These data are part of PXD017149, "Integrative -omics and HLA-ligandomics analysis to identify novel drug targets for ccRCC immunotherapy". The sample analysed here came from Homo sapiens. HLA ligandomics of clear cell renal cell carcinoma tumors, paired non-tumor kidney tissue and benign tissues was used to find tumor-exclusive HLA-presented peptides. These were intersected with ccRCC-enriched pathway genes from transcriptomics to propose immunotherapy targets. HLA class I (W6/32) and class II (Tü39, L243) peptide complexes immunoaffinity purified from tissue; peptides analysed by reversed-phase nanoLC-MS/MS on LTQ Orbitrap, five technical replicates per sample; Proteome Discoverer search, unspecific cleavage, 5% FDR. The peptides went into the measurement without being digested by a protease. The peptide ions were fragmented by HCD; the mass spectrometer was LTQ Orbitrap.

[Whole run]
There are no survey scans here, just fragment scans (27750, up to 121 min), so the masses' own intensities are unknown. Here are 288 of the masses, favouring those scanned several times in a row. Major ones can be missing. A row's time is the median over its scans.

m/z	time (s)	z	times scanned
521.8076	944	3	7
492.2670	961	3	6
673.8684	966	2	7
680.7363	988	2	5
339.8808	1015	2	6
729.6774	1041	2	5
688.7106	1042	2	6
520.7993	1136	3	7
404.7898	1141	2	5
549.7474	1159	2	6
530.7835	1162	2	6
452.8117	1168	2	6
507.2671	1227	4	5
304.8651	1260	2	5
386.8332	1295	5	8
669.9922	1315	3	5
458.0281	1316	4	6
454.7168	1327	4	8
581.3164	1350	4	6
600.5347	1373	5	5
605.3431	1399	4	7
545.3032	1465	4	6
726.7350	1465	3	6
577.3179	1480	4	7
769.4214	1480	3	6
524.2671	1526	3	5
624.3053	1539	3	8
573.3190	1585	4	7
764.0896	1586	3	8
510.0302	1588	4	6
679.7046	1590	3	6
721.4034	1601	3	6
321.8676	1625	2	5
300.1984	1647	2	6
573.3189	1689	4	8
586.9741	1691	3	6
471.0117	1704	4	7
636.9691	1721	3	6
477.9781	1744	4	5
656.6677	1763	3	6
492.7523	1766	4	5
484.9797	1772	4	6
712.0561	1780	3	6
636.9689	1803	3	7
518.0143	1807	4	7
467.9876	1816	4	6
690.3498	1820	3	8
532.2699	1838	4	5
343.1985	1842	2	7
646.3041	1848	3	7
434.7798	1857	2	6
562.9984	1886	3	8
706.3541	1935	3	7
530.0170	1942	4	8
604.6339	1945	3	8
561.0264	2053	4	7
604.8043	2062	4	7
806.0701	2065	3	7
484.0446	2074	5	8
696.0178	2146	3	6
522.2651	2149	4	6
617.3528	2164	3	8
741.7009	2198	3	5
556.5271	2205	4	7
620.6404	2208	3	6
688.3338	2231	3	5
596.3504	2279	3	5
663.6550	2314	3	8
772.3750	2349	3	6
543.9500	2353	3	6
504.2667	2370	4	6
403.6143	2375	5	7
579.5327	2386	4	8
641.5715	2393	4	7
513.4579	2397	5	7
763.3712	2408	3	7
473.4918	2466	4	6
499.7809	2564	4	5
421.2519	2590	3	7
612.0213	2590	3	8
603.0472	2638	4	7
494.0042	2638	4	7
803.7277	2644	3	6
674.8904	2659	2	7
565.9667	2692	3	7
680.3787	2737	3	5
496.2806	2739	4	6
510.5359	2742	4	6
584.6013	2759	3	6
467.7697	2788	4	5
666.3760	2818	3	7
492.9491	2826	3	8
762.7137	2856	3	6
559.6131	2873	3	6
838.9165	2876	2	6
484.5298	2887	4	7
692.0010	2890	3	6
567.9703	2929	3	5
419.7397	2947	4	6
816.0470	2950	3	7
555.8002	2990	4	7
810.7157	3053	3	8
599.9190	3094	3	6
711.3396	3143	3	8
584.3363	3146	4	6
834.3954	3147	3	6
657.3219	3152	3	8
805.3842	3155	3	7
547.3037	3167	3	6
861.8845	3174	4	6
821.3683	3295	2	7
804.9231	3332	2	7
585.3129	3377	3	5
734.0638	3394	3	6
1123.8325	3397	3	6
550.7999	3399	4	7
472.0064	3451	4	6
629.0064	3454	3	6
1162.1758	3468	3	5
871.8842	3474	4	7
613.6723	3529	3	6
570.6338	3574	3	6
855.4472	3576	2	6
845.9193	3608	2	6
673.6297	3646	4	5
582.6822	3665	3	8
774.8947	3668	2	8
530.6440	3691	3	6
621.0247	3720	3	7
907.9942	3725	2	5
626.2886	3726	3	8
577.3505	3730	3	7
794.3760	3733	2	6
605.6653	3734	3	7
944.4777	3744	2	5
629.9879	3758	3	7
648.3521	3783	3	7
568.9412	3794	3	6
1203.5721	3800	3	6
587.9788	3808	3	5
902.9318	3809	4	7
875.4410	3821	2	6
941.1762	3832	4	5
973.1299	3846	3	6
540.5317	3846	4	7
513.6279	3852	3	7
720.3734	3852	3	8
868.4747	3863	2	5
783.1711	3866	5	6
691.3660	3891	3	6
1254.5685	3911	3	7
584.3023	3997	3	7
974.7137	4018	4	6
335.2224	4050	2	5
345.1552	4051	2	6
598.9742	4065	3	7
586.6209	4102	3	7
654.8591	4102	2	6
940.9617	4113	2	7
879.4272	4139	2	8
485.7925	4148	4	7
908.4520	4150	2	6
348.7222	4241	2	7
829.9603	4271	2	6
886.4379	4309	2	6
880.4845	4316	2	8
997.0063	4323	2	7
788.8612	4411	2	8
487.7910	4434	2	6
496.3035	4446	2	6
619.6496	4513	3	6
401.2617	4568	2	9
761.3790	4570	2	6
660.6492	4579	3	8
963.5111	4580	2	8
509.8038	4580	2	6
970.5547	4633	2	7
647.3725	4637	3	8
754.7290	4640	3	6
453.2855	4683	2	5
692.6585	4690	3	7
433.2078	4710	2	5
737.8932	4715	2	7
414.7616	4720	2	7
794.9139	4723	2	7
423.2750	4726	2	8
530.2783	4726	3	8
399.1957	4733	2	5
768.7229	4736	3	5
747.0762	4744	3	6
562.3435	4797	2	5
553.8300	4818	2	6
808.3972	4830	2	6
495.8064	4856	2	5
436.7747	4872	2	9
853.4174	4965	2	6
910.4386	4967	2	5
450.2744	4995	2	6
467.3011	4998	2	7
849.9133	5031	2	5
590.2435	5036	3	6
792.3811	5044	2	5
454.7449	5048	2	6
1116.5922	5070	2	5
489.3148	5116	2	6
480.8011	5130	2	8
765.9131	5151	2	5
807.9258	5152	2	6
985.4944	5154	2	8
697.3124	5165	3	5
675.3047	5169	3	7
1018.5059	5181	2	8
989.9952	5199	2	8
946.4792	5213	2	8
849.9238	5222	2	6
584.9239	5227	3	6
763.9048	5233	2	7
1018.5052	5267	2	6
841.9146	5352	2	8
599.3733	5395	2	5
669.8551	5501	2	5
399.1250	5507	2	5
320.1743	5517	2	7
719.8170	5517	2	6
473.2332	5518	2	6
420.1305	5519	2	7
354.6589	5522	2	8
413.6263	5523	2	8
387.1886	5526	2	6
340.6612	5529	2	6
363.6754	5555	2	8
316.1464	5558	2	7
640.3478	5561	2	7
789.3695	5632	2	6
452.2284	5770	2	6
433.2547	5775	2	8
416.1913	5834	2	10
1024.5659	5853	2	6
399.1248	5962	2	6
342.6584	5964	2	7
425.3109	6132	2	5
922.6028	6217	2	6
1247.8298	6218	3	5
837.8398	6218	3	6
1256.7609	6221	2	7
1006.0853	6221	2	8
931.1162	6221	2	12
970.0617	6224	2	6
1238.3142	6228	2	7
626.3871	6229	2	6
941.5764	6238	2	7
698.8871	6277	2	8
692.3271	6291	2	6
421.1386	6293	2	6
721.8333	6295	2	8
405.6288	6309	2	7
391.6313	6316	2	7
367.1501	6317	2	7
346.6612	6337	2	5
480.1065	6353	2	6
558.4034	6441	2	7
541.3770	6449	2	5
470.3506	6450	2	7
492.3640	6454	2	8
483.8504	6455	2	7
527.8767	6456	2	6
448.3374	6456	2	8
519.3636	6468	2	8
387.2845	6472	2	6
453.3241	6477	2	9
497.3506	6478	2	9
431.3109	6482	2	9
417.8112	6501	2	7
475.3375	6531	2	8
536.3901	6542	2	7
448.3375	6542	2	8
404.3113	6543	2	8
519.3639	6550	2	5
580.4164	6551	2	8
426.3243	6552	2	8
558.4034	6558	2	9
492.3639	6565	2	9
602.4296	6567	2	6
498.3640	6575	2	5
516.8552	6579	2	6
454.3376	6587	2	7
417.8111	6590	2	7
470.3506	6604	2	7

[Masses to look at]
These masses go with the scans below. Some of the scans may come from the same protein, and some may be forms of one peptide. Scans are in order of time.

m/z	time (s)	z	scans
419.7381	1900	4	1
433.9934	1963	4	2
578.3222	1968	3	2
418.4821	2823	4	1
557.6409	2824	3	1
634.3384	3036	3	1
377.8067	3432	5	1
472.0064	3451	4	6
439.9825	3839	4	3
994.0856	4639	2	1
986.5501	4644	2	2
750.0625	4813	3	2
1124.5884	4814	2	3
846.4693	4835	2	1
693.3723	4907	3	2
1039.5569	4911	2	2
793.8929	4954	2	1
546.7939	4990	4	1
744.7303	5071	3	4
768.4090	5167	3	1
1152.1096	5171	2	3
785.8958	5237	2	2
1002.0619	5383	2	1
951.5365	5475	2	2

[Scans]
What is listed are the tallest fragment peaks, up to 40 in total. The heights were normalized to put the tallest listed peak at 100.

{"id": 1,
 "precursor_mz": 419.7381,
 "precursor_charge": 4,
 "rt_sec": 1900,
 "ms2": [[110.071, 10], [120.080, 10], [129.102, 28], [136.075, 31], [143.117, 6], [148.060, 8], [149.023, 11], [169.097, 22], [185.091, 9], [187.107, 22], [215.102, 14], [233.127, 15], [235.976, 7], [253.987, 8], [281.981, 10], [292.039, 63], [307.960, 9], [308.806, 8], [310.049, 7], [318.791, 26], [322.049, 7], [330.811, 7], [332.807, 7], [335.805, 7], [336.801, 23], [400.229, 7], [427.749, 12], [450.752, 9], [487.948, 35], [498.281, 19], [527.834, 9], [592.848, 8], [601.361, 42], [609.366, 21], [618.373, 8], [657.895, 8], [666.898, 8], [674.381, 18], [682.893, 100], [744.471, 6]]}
Interpreted peaks: y(1) 148.060, y(6) 744.471, y(10)^2 601.361, y(11)^2 682.893, y(12)^3 487.948, b(2) 215.102, y(10)-NH3^2 592.848, y(11)-NH3^2 674.381, a(2) 187.107, imm Y 136.075
Plausible peptides:
- VDPYMRVAAKRLKE (prob. 90%)
Source protein: Prostaglandin reductase 1 (PTGR1, Q14914)

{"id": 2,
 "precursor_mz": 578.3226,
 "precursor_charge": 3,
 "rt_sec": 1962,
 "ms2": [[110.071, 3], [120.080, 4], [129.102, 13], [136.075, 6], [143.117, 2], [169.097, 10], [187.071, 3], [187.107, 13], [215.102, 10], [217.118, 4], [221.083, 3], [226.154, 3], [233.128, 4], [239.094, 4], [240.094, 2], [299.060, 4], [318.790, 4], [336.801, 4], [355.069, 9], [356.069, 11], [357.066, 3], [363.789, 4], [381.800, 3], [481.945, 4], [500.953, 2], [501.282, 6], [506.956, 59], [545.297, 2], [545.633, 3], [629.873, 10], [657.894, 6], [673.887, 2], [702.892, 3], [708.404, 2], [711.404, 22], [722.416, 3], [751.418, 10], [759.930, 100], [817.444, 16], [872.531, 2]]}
Relative to scan 1, the neutral mass is about 57.02 Da heavier. Recurring here: scan 1's b(2). Shifted by that mass, divided by the ion's charge: that scan's y(10)^2 to 629.873 (y(11)^2 here), y(11)^2 to 711.404 (y(12)^2 here), y(12)^3 to 506.956 (y(13)^3 here).
Interpreted peaks: y(8) 872.531, y(11)^2 629.873, y(12)^2 711.404, y(13)^2 759.930, y(13)^3 506.956, y(14)^2 817.444, y(14)^3 545.297, b(2) 215.102, y(2)-H2O 187.071, y(12)-NH3^2 702.892, y(13)-NH3^2 751.418, a(2) 187.107, imm Y 136.075, y(14)^3 iso1 545.633
Plausible peptides:
- VDPYMRVAAKRLKEG (prob. 90%)
Source protein: Prostaglandin reductase 1 (PTGR1, Q14914)

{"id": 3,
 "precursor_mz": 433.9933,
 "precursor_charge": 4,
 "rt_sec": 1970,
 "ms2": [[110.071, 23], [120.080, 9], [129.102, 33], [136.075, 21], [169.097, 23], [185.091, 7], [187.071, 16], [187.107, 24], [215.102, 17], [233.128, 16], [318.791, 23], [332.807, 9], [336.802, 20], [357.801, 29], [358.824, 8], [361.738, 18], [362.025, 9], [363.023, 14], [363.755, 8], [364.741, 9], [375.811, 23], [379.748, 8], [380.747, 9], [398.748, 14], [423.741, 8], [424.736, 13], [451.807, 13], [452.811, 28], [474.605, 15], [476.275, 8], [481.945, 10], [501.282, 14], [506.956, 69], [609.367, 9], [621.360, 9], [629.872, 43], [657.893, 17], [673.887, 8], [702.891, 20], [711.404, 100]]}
Same neutral mass as scan 2, in a different charge state and at about the same time. The peaks in common include that scan's b(2), y(11)^2, y(12)^2 and y(13)^3.
Interpreted peaks: y(11)^2 629.872, y(12)^2 711.404, y(12)^3 474.605, y(13)^3 506.956, b(2) 215.102, y(2)-H2O 187.071, y(11)-NH3^2 621.360, y(12)-NH3^2 702.891, a(2) 187.107, imm Y 136.075
Plausible peptides:
- VDPYMRVAAKRLKEG (prob. 60%)
- something else (prob. 40%)
Source protein: Prostaglandin reductase 1 (PTGR1, Q14914), if the peptide is right

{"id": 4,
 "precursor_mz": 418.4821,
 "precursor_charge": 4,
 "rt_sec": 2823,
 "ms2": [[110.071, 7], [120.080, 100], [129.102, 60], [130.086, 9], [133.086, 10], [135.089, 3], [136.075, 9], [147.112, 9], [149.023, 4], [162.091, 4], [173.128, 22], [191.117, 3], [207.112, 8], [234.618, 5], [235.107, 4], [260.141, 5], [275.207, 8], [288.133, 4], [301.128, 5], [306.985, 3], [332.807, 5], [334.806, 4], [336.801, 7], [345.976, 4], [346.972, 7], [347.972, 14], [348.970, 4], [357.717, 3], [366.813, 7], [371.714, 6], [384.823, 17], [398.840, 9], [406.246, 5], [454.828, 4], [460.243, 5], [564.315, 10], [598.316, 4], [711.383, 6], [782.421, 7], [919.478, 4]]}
Interpreted peaks: y(1) 147.112, y(2) 275.207, y(3) 406.246, y(5) 564.315, y(6) 711.383, y(7) 782.421, y(8) 919.478, y(8)^2 460.243, y(10)^2 598.316, b(2) 235.107, y(1)-H2O 129.102, y(1)-NH3 130.086, a(2) 207.112, int(MK) 260.141, int(YH) 301.128, imm H 110.071, imm F 120.080, imm Y 136.075
Plausible peptides:
- FSLKLYHAFSAMKK (prob. 99%)
Source protein: Plasma protease C1 inhibitor (SERPING1, P05155)

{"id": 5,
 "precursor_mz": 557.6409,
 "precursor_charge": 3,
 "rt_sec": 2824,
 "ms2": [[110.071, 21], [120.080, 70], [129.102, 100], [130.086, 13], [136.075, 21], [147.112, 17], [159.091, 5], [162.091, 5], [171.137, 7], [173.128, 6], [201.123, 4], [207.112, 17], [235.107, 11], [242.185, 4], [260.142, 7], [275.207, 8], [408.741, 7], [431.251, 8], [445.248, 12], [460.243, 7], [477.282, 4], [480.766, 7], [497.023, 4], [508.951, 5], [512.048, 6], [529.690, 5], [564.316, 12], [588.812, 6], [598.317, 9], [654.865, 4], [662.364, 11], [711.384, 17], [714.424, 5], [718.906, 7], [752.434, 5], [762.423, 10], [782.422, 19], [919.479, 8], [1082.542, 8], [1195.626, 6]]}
The same neutral mass as scan 4, in a different charge state and at about the same time. Recurring here: that scan's y(1), y(2), y(5), y(6), y(7), y(8), y(8)^2 and y(10)^2.
Interpreted peaks: y(1) 147.112, y(2) 275.207, y(4) 477.282, y(5) 564.316, y(6) 711.384, y(7) 782.422, y(8) 919.479, y(8)^2 460.243, y(9) 1082.542, y(10) 1195.626, y(10)^2 598.317, y(11)^2 662.364, y(12)^2 718.906, y(13)^2 762.423, b(2) 235.107, b(6) 752.434, b(7)^2 445.248, b(8)^2 480.766, y(1)-H2O 129.102, y(1)-NH3 130.086, b(10)-H2O^2 588.812, a(2) 207.112, int(SL-CO) 173.128, int(SL) 201.123, int(LK) 242.185, int(MK) 260.142, imm H 110.071, imm F 120.080, imm Y 136.075
Plausible peptides:
- FSLKLYHAFSAMKK (prob. 99%)
Source protein: Plasma protease C1 inhibitor (SERPING1, P05155)

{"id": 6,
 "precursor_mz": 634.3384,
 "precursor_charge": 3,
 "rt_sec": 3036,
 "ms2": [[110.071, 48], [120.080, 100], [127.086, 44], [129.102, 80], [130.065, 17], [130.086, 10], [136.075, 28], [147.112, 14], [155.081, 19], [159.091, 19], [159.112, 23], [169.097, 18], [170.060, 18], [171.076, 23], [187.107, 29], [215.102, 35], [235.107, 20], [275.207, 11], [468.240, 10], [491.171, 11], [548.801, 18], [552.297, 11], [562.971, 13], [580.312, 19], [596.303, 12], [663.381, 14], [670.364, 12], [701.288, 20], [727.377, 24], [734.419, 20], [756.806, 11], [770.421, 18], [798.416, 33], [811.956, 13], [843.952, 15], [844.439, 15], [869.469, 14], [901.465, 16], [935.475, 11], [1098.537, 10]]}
Interpreted peaks: y(1) 147.112, y(2) 275.207, y(5) 580.312, y(6) 727.377, y(7) 798.416, y(8) 935.475, y(8)^2 468.240, y(9) 1098.537, y(11)^2 670.364, y(13)^2 770.421, y(14)^2 843.952, y(14)^3 562.971, y(15)^2 901.465, b(2) 215.102, b(9)^2 552.297, y(1)-H2O 129.102, y(1)-NH3 130.086, y(6)-CH4SO 663.381, y(7)-CH4SO 734.419, y(14)-CH4SO^2 811.956, y(15)-CH4SO^2 869.469, a(2) 187.107, int(FS) 235.107, imm H 110.071, imm F 120.080, imm Y 136.075
Plausible peptides:
- VDFSLKLYHAFSAM(ox)KK (prob. 99%)
Source protein: Plasma protease C1 inhibitor (SERPING1, P05155)

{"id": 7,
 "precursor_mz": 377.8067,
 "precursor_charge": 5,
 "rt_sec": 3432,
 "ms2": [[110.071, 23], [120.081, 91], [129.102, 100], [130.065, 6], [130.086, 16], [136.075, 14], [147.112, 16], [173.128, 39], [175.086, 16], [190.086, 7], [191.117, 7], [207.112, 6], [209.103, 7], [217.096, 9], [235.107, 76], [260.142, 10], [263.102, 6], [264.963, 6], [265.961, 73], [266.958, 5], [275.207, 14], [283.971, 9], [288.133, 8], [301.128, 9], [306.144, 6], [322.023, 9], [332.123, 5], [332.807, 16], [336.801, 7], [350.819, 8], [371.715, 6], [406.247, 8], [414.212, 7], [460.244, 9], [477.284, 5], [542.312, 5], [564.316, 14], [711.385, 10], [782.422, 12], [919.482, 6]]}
Relative to scan 6, this peptide measures about 16.00 Da lighter. The peaks in common include that scan's y(1) and y(2). Shifted by that mass, divided by the ion's charge: that scan's y(5) to 564.316, y(6) to 711.385, y(7) to 782.422, y(8) to 919.482, y(8)^2 to 460.244.
Interpreted peaks: y(1) 147.112, y(2) 275.207, y(3) 406.247, y(4) 477.284, y(5) 564.316, y(6) 711.385, y(7) 782.422, y(8) 919.482, y(8)^2 460.244, y(1)-H2O 129.102, y(1)-NH3 130.086, int(AFS-H2O) 288.133, int(AFS) 306.144, int(LYH) 414.212, imm H 110.071, imm F 120.081, imm Y 136.075
Plausible peptides:
- VDFSLKLYHAFSAMKK (prob. 99%)
Source protein: Plasma protease C1 inhibitor (SERPING1, P05155)

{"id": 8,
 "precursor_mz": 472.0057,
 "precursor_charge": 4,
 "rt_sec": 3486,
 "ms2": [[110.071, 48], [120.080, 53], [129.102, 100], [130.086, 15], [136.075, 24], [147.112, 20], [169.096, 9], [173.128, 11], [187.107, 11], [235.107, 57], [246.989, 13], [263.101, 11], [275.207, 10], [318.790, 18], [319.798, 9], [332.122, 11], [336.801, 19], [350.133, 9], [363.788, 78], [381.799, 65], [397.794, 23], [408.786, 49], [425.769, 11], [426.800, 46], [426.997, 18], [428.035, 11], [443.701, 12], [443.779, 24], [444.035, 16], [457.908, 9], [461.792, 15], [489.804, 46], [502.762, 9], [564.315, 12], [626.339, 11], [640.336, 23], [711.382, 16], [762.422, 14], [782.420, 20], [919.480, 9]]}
The same neutral mass as scan 7, at another charge. Recurring here: scan 7's y(1), y(2), y(5), y(6), y(7) and y(8).
Interpreted peaks: y(1) 147.112, y(2) 275.207, y(5) 564.315, y(6) 711.382, y(7) 782.420, y(8) 919.480, y(13)^2 762.422, y(1)-H2O 129.102, y(1)-NH3 130.086, a(2) 187.107, int(DFS-H2O) 332.122, int(DFS) 350.133, imm H 110.071, imm F 120.080, imm Y 136.075
Plausible peptides:
- VDFSLKLYHAFSAMKK (prob. 90%)
Source protein: Plasma protease C1 inhibitor (SERPING1, P05155)

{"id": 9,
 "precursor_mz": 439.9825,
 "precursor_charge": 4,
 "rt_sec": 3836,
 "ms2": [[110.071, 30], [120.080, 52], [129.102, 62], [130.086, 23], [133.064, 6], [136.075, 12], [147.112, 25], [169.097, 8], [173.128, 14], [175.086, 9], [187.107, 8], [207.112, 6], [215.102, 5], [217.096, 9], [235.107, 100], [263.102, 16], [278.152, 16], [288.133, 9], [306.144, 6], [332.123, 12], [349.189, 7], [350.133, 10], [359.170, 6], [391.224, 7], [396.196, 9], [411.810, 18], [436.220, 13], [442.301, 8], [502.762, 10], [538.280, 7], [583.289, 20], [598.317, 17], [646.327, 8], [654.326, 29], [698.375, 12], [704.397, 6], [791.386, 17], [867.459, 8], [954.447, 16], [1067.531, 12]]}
Compared with scan 8, the neutral mass is about 128.09 Da lighter. Shared peaks include that scan's y(1). Shifted by that mass, divided by the ion's charge: scan 8's y(5) to 436.220 (y(4) here), y(6) to 583.289 (y(5) here), y(7) to 654.326 (y(6) here), y(8) to 791.386 (y(7) here), y(13)^2 to 698.375 (y(12)^2 here).
Interpreted peaks: y(1) 147.112, y(2) 278.152, y(3) 349.189, y(4) 436.220, y(5) 583.289, y(6) 654.326, y(7) 791.386, y(7)^2 396.196, y(8) 954.447, y(9) 1067.531, y(10)^2 598.317, y(12)^2 698.375, b(2) 215.102, y(1)-H2O 129.102, y(1)-NH3 130.086, a(2) 187.107, int(FS-CO) 207.112, int(FS-H2O) 217.096, int(FS) 235.107, int(DF) 263.102, int(AFS-H2O) 288.133, int(AFS) 306.144, int(DFS-H2O) 332.123, int(DFS) 350.133, int(SLKL) 442.301, imm H 110.071, imm F 120.080, imm Y 136.075
Plausible peptides:
- VDFSLKLYHAFSAMK (prob. 99%)
Source protein: Plasma protease C1 inhibitor (SERPING1, P05155)

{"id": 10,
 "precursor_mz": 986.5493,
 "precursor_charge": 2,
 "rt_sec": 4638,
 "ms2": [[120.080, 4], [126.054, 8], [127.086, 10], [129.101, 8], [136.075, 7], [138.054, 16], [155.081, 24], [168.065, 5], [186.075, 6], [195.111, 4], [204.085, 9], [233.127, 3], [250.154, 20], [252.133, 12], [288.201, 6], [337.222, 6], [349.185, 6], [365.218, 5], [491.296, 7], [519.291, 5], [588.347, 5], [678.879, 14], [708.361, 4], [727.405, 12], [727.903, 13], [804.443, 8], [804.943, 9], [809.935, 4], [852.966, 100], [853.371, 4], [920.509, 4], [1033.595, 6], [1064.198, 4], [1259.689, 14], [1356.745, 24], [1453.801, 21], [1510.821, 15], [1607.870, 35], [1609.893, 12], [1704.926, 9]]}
Interpreted peaks: y(2) 288.201, y(5) 708.361, y(7) 920.509, y(8) 1033.595, y(10) 1259.689, y(11) 1356.745, y(11)^2 678.879, y(12) 1453.801, y(12)^2 727.405, y(13) 1510.821, y(14) 1607.870, y(14)^2 804.443, y(15) 1704.926, y(15)^2 852.966, b(2) 155.081, b(4) 365.218, b(6) 519.291, b(3)-H2O 250.154, a(2) 127.086, a(4) 337.222, a(6) 491.296, int(PP) 195.111, int(PPG) 252.133, int(PPGP) 349.185, imm Y 136.075, y(12)^2 iso1 727.903, y(14)^2 iso1 804.943
Plausible peptides:
- GPLPPGPPPEIVIYQELR (prob. 99%)
Source protein: Prostaglandin reductase 1 (PTGR1, Q14914)

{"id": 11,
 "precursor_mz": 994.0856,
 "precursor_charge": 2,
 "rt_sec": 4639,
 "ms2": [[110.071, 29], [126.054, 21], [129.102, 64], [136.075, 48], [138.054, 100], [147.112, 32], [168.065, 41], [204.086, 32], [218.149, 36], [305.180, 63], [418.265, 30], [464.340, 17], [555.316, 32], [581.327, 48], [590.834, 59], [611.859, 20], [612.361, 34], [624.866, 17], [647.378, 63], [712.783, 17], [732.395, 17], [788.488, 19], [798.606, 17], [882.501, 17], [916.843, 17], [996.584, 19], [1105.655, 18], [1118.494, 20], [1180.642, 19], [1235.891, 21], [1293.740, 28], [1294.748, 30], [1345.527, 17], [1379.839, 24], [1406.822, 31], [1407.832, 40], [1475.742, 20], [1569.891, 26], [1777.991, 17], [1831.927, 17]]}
Interpreted peaks: y(1) 147.112, y(2) 218.149, y(3) 305.180, y(4) 418.265, y(5) 581.327, y(10) 1105.655, b(8) 882.501, b(11)^2 611.859, b(12) 1293.740, b(12)^2 647.378, b(13) 1406.822, b(14) 1569.891, y(1)-H2O 129.102, imm Y 136.075, b(12) iso1 1294.748, b(13) iso1 1407.832
Plausible peptides:
- LPSDTRLVLLNAIYLSAK (prob. 90%)
Source protein: Plasma protease C1 inhibitor (SERPING1, P05155)

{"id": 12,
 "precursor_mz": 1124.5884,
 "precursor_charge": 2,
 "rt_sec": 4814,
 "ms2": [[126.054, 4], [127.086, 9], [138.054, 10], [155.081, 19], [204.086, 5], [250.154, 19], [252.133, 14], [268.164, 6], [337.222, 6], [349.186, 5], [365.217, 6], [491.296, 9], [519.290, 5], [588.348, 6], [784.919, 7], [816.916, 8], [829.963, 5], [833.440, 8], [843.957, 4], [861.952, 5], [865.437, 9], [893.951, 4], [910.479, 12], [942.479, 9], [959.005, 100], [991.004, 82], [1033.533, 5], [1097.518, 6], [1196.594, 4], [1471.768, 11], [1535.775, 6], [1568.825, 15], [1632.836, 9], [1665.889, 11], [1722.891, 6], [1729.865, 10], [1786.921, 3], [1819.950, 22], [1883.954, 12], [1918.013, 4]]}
Compared with scan 10, the neutral mass is about 276.08 Da heavier. Recurring here: that scan's b(2), b(4) and b(6). Shifted by that mass, divided by the ion's charge: that scan's y(7) to 1196.594 (y(9) here), y(10) to 1535.775 (y(12) here), y(11) to 1632.836 (y(13) here), y(11)^2 to 816.916 (y(13)^2 here), y(12) to 1729.865 (y(14) here).
Interpreted peaks: y(8) 1097.518, y(9) 1196.594, y(12) 1535.775, y(13) 1632.836, y(13)^2 816.916, y(14) 1729.865, y(14)^2 865.437, y(15)^2 893.951, y(16) 1883.954, y(16)^2 942.479, y(17)^2 991.004, b(2) 155.081, b(3) 268.164, b(4) 365.217, b(6) 519.290, y(8)-CH4SO 1033.533, y(12)-CH4SO 1471.768, y(13)-CH4SO 1568.825, y(13)-CH4SO^2 784.919, y(14)-CH4SO^2 833.440, y(15)-CH4SO 1722.891, y(15)-CH4SO^2 861.952, y(16)-CH4SO 1819.950, y(16)-CH4SO^2 910.479, y(17)-CH4SO^2 959.005, b(3)-H2O 250.154, a(2) 127.086, a(4) 337.222, a(6) 491.296, int(PPG) 252.133, int(PPGP) 349.186
Plausible peptides:
- GPLPPGPPPEIVIYQELRM(ox)E (prob. 90%)
Source protein: Prostaglandin reductase 1 (PTGR1, Q14914)

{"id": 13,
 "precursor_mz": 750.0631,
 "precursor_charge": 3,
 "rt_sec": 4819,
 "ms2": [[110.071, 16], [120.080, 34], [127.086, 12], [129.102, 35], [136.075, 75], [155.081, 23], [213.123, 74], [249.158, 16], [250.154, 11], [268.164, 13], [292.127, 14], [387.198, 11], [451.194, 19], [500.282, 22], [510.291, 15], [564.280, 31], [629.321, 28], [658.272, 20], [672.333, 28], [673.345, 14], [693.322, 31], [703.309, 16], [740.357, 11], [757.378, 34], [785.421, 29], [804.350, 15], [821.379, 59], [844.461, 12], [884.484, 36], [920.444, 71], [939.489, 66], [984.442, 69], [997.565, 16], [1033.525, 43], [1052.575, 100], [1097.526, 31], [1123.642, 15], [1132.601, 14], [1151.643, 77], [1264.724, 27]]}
Same neutral mass as scan 12, at another charge and at about the same time. The peaks in common include that scan's b(2), b(3) and y(8).
Interpreted peaks: y(3) 451.194, y(4) 564.280, y(5) 693.322, y(6) 821.379, y(7) 984.442, y(8) 1097.526, b(2) 155.081, b(3) 268.164, b(10) 939.489, b(11) 1052.575, b(12) 1151.643, b(13) 1264.724, y(3)-CH4SO 387.198, y(4)-CH4SO 500.282, y(5)-CH4SO 629.321, y(6)-CH4SO 757.378, y(6)-NH3 804.350, y(7)-CH4SO 920.444, y(8)-CH4SO 1033.525, y(9)-CH4SO 1132.601, b(3)-H2O 250.154, a(2) 127.086, a(12) 1123.642, int(YQ) 292.127, imm Y 136.075
Plausible peptides:
- GPLPPGPPPEIVIYQELRM(ox)E (prob. 99%)
Source protein: Prostaglandin reductase 1 (PTGR1, Q14914)

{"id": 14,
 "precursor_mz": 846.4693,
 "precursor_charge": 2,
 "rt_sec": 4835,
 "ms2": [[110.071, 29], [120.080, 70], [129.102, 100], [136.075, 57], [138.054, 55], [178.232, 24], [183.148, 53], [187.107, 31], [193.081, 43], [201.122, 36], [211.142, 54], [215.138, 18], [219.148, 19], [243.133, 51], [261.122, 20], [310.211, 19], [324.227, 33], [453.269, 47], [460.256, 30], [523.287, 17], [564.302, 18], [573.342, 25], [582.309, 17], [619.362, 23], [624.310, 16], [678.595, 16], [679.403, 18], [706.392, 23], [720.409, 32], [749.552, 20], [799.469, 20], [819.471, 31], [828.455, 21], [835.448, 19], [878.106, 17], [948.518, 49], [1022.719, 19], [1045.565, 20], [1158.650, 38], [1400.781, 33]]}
Interpreted peaks: y(2) 193.081, b(2) 201.122, b(4) 460.256, b(5) 573.342, b(6) 720.409, b(7) 819.471, b(8) 948.518, b(9) 1045.565, b(9)^2 523.287, b(10) 1158.650, b(12) 1400.781, int(PIL) 324.227, int(EPIL) 453.269, imm F 120.080
Plausible peptides:
- ISKMLFVEPILEVSS (prob. 99%)
Source protein: Plasma protease C1 inhibitor (SERPING1, P05155)

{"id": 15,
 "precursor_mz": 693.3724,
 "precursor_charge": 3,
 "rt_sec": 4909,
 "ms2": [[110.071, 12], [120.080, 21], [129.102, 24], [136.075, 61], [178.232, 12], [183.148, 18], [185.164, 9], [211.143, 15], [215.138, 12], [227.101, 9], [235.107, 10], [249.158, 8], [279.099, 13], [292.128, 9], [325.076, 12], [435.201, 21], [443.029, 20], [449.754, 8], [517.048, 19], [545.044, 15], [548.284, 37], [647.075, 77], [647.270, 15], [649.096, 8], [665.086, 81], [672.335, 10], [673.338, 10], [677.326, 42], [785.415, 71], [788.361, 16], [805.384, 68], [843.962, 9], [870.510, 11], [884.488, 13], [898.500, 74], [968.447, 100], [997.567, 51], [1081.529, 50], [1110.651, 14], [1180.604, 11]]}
Interpreted peaks: y(2) 279.099, y(3) 435.201, y(4) 548.284, y(5) 677.326, y(6) 805.384, y(7) 968.447, y(8) 1081.529, y(9) 1180.604, b(2) 211.143, b(8) 785.415, b(9) 898.500, b(10) 997.567, b(11) 1110.651, y(6)-NH3 788.361, a(2) 183.148, a(9) 870.510, int(PE) 227.101, int(YQ) 292.128, imm Y 136.075
Plausible peptides:
- LPPGPPPEIVIYQELRME (prob. 99%)
Source protein: Prostaglandin reductase 1 (PTGR1, Q14914)

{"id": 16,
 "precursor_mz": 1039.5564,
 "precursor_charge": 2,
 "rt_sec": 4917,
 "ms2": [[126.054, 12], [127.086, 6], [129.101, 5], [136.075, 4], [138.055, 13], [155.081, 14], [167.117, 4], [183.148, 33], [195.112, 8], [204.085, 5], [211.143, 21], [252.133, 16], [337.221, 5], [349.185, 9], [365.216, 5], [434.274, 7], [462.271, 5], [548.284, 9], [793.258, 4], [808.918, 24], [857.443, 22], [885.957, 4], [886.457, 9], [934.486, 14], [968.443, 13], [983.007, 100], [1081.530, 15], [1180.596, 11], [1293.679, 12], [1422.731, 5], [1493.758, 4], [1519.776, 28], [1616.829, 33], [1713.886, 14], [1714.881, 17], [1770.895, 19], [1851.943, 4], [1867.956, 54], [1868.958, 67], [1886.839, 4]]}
Same neutral mass as scan 15, in a different charge state and at about the same time. Recurring here: that scan's b(2), y(4), y(7), y(8) and y(9).
Interpreted peaks: y(4) 548.284, y(7) 968.443, y(8) 1081.530, y(9) 1180.596, y(10) 1293.679, y(11) 1422.731, y(12) 1519.776, y(13) 1616.829, y(13)^2 808.918, y(14) 1713.886, y(14)^2 857.443, y(15) 1770.895, y(15)^2 885.957, y(16) 1867.956, y(16)^2 934.486, y(17)^2 983.007, b(2) 211.143, b(4) 365.216, b(5) 462.271, a(2) 183.148, a(4) 337.221, a(5) 434.274, int(PG-CO) 127.086, int(PG) 155.081, int(PP-CO) 167.117, int(PP) 195.112, int(PPG) 252.133, int(PPGP) 349.185, imm Y 136.075, y(15)^2 iso1 886.457, y(14) iso1 1714.881, y(16) iso1 1868.958
Plausible peptides:
- LPPGPPPEIVIYQELRME (prob. 99%)
Source protein: Prostaglandin reductase 1 (PTGR1, Q14914)

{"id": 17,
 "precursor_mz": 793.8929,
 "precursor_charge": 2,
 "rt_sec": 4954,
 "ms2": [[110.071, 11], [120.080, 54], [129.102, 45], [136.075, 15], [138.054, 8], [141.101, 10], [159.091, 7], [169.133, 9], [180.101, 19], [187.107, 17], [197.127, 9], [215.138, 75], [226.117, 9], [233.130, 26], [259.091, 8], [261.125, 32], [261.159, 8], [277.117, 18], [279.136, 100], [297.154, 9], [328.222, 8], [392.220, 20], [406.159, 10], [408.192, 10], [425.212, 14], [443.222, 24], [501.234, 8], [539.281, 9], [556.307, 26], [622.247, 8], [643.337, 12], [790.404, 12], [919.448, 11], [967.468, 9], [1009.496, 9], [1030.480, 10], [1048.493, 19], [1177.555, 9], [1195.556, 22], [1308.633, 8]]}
Interpreted peaks: y(2) 279.136, y(3) 392.220, b(4) 443.222, b(5) 556.307, b(6) 643.337, b(7) 790.404, b(8) 919.448, b(9) 1048.493, b(10) 1195.556, b(11) 1308.633, y(2)-CH4SO 215.138, y(2)-H2O 261.125, y(3)-CH4SO 328.222, y(8)-CH4SO 967.468, b(3)-H2O 297.154, b(4)-H2O 425.212, b(9)-H2O 1030.480, b(10)-H2O 1177.555, int(EE) 259.091, int(FI) 261.159, int(FE) 277.117, int(FEE) 406.159, int(FIM(ox)) 408.192, imm F 120.080
Plausible peptides:
- ADKQLSFEEFIM(ox)L (prob. 99%)
Source protein: Protein S100-A9 (S100A9, P06702)

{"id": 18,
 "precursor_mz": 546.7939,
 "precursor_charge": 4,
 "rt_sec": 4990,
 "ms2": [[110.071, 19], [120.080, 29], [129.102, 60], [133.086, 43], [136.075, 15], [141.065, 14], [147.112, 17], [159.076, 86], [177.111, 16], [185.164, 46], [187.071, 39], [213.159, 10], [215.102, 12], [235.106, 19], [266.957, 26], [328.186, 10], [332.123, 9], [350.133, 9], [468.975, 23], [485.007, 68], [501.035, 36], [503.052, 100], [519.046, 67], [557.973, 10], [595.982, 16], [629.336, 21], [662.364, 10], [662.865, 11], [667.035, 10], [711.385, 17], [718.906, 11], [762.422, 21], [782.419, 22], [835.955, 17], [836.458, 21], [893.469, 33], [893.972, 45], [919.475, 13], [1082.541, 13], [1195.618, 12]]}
Against scan 7, this peptide measures about 299.15 Da heavier. Shared peaks include that scan's y(1), y(6), y(7) and y(8).
Interpreted peaks: y(1) 147.112, y(6) 711.385, y(7) 782.419, y(8) 919.475, y(9) 1082.541, y(10) 1195.618, y(11)^2 662.364, y(12)^2 718.906, y(13)^2 762.422, y(14)^2 835.955, y(15)^2 893.469, y(15)^3 595.982, b(2) 187.071, y(1)-H2O 129.102, a(2) 159.076, int(LVD) 328.186, int(DFS-H2O) 332.123, int(DFS) 350.133, imm H 110.071, imm F 120.080, imm Y 136.075, y(11)^2 iso1 662.865, y(14)^2 iso1 836.458, y(15)^2 iso1 893.972
Plausible peptides:
- DALVDFSLKLYHAFSAMKK (prob. 99%)
Source protein: Plasma protease C1 inhibitor (SERPING1, P05155)

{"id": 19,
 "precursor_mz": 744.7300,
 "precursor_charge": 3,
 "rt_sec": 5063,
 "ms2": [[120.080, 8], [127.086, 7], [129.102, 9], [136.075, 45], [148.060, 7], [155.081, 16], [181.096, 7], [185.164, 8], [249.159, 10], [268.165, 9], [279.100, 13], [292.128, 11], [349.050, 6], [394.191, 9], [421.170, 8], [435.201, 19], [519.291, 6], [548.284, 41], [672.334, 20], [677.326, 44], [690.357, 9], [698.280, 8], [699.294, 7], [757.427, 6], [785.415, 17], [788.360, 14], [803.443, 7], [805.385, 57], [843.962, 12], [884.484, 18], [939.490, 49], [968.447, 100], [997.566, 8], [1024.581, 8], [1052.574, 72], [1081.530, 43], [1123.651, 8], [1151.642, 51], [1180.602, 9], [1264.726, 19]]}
Relative to scan 12, this peptide measures about 15.99 Da lighter. Shared peaks include scan 12's b(2), b(3) and b(6). Shifted by that mass: scan 12's y(8) to 1081.530, y(9) to 1180.602.
Interpreted peaks: y(1) 148.060, y(2) 279.100, y(3) 435.201, y(4) 548.284, y(5) 677.326, y(6) 805.385, y(7) 968.447, y(8) 1081.530, y(9) 1180.602, b(2) 155.081, b(3) 268.165, b(6) 519.291, b(10) 939.490, b(11) 1052.574, b(12) 1151.642, b(13) 1264.726, y(6)-NH3 788.360, y(6)-H2O^2 394.191, a(2) 127.086, a(11) 1024.581, a(12) 1123.651, int(YQ) 292.128, int(YQE) 421.170, imm Y 136.075
Plausible peptides:
- GPLPPGPPPEIVIYQELRME (prob. 99%)
Source protein: Prostaglandin reductase 1 (PTGR1, Q14914)

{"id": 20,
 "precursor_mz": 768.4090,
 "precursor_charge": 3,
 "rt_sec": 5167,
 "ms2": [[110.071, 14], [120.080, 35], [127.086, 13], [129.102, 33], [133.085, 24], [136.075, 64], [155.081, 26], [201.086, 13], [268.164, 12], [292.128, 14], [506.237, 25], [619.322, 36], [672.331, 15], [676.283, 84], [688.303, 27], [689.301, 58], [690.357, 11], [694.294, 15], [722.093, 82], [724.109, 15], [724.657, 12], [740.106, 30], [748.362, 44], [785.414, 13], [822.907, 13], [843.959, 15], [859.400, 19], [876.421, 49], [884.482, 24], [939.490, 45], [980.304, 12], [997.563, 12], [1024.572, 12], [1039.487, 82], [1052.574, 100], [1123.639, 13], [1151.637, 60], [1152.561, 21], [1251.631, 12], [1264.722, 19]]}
Relative to scan 19, the neutral mass is about 71.04 Da heavier. Shared peaks include scan 19's b(2), b(3), b(10), b(11), b(12) and b(13). Moved by the same mass: scan 19's y(3) to 506.237 (y(4) here), y(4) to 619.322 (y(5) here), y(5) to 748.362 (y(6) here), y(6) to 876.421 (y(7) here), y(7) to 1039.487 (y(8) here).
Interpreted peaks: y(4) 506.237, y(5) 619.322, y(6) 748.362, y(7) 876.421, y(8) 1039.487, y(9) 1152.561, y(10) 1251.631, b(2) 155.081, b(3) 268.164, b(10) 939.490, b(11) 1052.574, b(12) 1151.637, b(13) 1264.722, y(2)-H2O 201.086, y(7)-NH3 859.400, a(2) 127.086, a(11) 1024.572, a(12) 1123.639, int(YQ) 292.128, imm Y 136.075
Plausible peptides:
- GPLPPGPPPEIVIYQELRMEA (prob. 99%)
Source protein: Prostaglandin reductase 1 (PTGR1, Q14914)

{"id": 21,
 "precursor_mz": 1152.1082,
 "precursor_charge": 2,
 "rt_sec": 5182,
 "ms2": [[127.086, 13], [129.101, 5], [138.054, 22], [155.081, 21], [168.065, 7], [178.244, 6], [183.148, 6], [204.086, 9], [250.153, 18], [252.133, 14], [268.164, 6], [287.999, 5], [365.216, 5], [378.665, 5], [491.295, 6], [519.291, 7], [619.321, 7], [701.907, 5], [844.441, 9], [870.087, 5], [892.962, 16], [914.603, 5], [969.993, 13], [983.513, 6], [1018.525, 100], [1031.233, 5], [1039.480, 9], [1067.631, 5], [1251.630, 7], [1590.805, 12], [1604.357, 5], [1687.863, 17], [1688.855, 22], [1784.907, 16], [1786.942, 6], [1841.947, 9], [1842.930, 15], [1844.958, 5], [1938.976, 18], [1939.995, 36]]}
The same neutral mass as scan 20, in a different charge state and at about the same time. Recurring here: scan 20's b(2), b(3), y(5), y(8) and y(10).
Interpreted peaks: y(5) 619.321, y(8) 1039.480, y(10) 1251.630, y(13) 1590.805, y(14) 1687.863, y(14)^2 844.441, y(15) 1784.907, y(15)^2 892.962, y(16) 1841.947, y(17) 1938.976, y(17)^2 969.993, y(18)^2 1018.525, b(2) 155.081, b(3) 268.164, b(4) 365.216, b(6) 519.291, b(3)-H2O 250.153, a(2) 127.086, a(6) 491.295, int(PPG) 252.133, y(14) iso1 1688.855, y(17) iso1 1939.995
Plausible peptides:
- GPLPPGPPPEIVIYQELRMEA (prob. 99%)
Source protein: Prostaglandin reductase 1 (PTGR1, Q14914)

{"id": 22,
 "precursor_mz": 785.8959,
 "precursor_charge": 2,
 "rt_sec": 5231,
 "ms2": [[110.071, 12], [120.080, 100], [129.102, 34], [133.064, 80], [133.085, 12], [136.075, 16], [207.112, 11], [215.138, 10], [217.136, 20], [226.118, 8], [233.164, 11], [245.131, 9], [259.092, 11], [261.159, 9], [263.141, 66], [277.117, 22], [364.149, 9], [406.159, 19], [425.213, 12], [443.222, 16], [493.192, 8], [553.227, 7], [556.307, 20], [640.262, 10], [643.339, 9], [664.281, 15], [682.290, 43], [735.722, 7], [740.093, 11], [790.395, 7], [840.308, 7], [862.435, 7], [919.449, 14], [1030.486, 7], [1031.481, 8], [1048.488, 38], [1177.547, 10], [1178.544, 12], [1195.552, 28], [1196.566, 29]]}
Against scan 17, the neutral mass is about 15.99 Da lighter. Recurring here: that scan's b(4), b(5), b(6), b(8), b(9) and b(10). Moved by the same mass: that scan's y(2) to 263.141.
Interpreted peaks: y(2) 263.141, b(4) 443.222, b(5) 556.307, b(6) 643.339, b(8) 919.449, b(9) 1048.488, b(10) 1195.552, y(2)-H2O 245.131, b(4)-H2O 425.213, b(9)-H2O 1030.486, b(10)-H2O 1177.547, int(FI-CO) 233.164, int(EE) 259.092, int(FI) 261.159, int(FE) 277.117, int(SFE) 364.149, int(FEE) 406.159, int(SFEE) 493.192, int(FEEF) 553.227, imm F 120.080, b(9)-H2O iso1 1031.481, b(10)-H2O iso1 1178.544, b(10) iso1 1196.566
Plausible peptides:
- ADKQLSFEEFIML (prob. 99%)
Source protein: Protein S100-A9 (S100A9, P06702)

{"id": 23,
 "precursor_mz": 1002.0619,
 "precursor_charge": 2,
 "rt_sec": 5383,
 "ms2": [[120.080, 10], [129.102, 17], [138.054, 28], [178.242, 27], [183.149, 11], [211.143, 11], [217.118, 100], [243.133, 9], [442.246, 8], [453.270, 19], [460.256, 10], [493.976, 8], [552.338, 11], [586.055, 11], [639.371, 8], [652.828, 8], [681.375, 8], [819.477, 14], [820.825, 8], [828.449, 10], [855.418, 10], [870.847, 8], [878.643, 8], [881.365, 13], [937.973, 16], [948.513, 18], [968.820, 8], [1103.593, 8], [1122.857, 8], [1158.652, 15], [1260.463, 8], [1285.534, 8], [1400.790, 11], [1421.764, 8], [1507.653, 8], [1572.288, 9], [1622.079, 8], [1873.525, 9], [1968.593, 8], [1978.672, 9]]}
Compared with scan 14, the neutral mass is about 311.19 Da heavier. Shared peaks include scan 14's b(4), b(7), b(8), b(10) and b(12).
Interpreted peaks: y(2) 217.118, b(4) 460.256, b(7) 819.477, b(8) 948.513, b(10) 1158.652, b(12) 1400.790, b(4)-H2O 442.246, b(15)-H2O^2 828.449, int(EPIL) 453.270, int(PILEV) 552.338, int(PILEVS) 639.371, imm F 120.080
Plausible peptides:
- ISKMLFVEPILEVSSLPT (prob. 90%)
Source protein: Plasma protease C1 inhibitor (SERPING1, P05155)

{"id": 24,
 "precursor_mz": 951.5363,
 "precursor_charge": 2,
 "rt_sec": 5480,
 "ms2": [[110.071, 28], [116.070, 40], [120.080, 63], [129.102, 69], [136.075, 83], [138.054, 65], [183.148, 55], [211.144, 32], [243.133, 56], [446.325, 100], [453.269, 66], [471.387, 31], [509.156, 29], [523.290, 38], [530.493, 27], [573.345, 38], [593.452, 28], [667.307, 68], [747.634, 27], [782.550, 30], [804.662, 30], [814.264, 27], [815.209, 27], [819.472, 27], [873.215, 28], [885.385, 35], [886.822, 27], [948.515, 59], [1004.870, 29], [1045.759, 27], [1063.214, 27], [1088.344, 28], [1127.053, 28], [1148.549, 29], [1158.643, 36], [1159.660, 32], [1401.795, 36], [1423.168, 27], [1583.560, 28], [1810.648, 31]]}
Compared with scan 23, the neutral mass is about 101.05 Da lighter. Recurring here: scan 23's b(7), b(8) and b(10). Shifted by that mass: that scan's y(2) to 116.070 (y(1) here).
Interpreted peaks: y(1) 116.070, b(5) 573.345, b(7) 819.472, b(8) 948.515, b(9)^2 523.290, b(10) 1158.643, y(2)-H2O 211.144, imm F 120.080
Plausible peptides:
- ISKMLFVEPILEVSSLP (prob. 90%)
Source protein: Plasma protease C1 inhibitor (SERPING1, P05155)

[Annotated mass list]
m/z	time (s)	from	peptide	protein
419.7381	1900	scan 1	VDPYMRVAAKRLKE	PTGR1
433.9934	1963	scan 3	VDPYMRVAAKRLKEG (uncertain)	PTGR1, if the peptide is right
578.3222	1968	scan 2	VDPYMRVAAKRLKEG	PTGR1
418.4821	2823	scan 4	FSLKLYHAFSAMKK	SERPING1
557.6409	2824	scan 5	FSLKLYHAFSAMKK	SERPING1
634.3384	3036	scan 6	VDFSLKLYHAFSAM(ox)KK	SERPING1
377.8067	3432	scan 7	VDFSLKLYHAFSAMKK	SERPING1
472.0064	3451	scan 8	VDFSLKLYHAFSAMKK	SERPING1
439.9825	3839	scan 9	VDFSLKLYHAFSAMK	SERPING1
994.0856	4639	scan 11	LPSDTRLVLLNAIYLSAK	SERPING1
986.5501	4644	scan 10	GPLPPGPPPEIVIYQELR	PTGR1
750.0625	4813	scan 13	GPLPPGPPPEIVIYQELRM(ox)E	PTGR1
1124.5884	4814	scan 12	GPLPPGPPPEIVIYQELRM(ox)E	PTGR1
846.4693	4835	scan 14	ISKMLFVEPILEVSS	SERPING1
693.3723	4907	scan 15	LPPGPPPEIVIYQELRME	PTGR1
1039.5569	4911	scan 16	LPPGPPPEIVIYQELRME	PTGR1
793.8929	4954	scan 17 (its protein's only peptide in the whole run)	ADKQLSFEEFIM(ox)L	S100A9 (rests on one peptide)
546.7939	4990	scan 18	DALVDFSLKLYHAFSAMKK	SERPING1
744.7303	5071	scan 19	GPLPPGPPPEIVIYQELRME	PTGR1
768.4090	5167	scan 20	GPLPPGPPPEIVIYQELRMEA	PTGR1
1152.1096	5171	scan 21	GPLPPGPPPEIVIYQELRMEA	PTGR1
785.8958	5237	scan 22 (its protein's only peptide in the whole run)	ADKQLSFEEFIML	S100A9 (rests on one peptide)
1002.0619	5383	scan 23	ISKMLFVEPILEVSSLPT	SERPING1
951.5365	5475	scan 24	ISKMLFVEPILEVSSLP	SERPING1

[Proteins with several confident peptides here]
- Scans 1, 2, 10, 12, 13, 15, 16, 19, 20 and 21: 6 peptides of Prostaglandin reductase 1 (PTGR1, Q14914). These scans cover residues 46-60 and 249-269 of its 329 residues. Scan 3 may belong here too.
- Scans 4, 5, 6, 7, 8, 9, 11, 14, 18, 23 and 24: 8 peptides of Plasma protease C1 inhibitor (SERPING1, P05155). These scans cover residues 50-67, 144-162 and 281-298 of its 500 residues.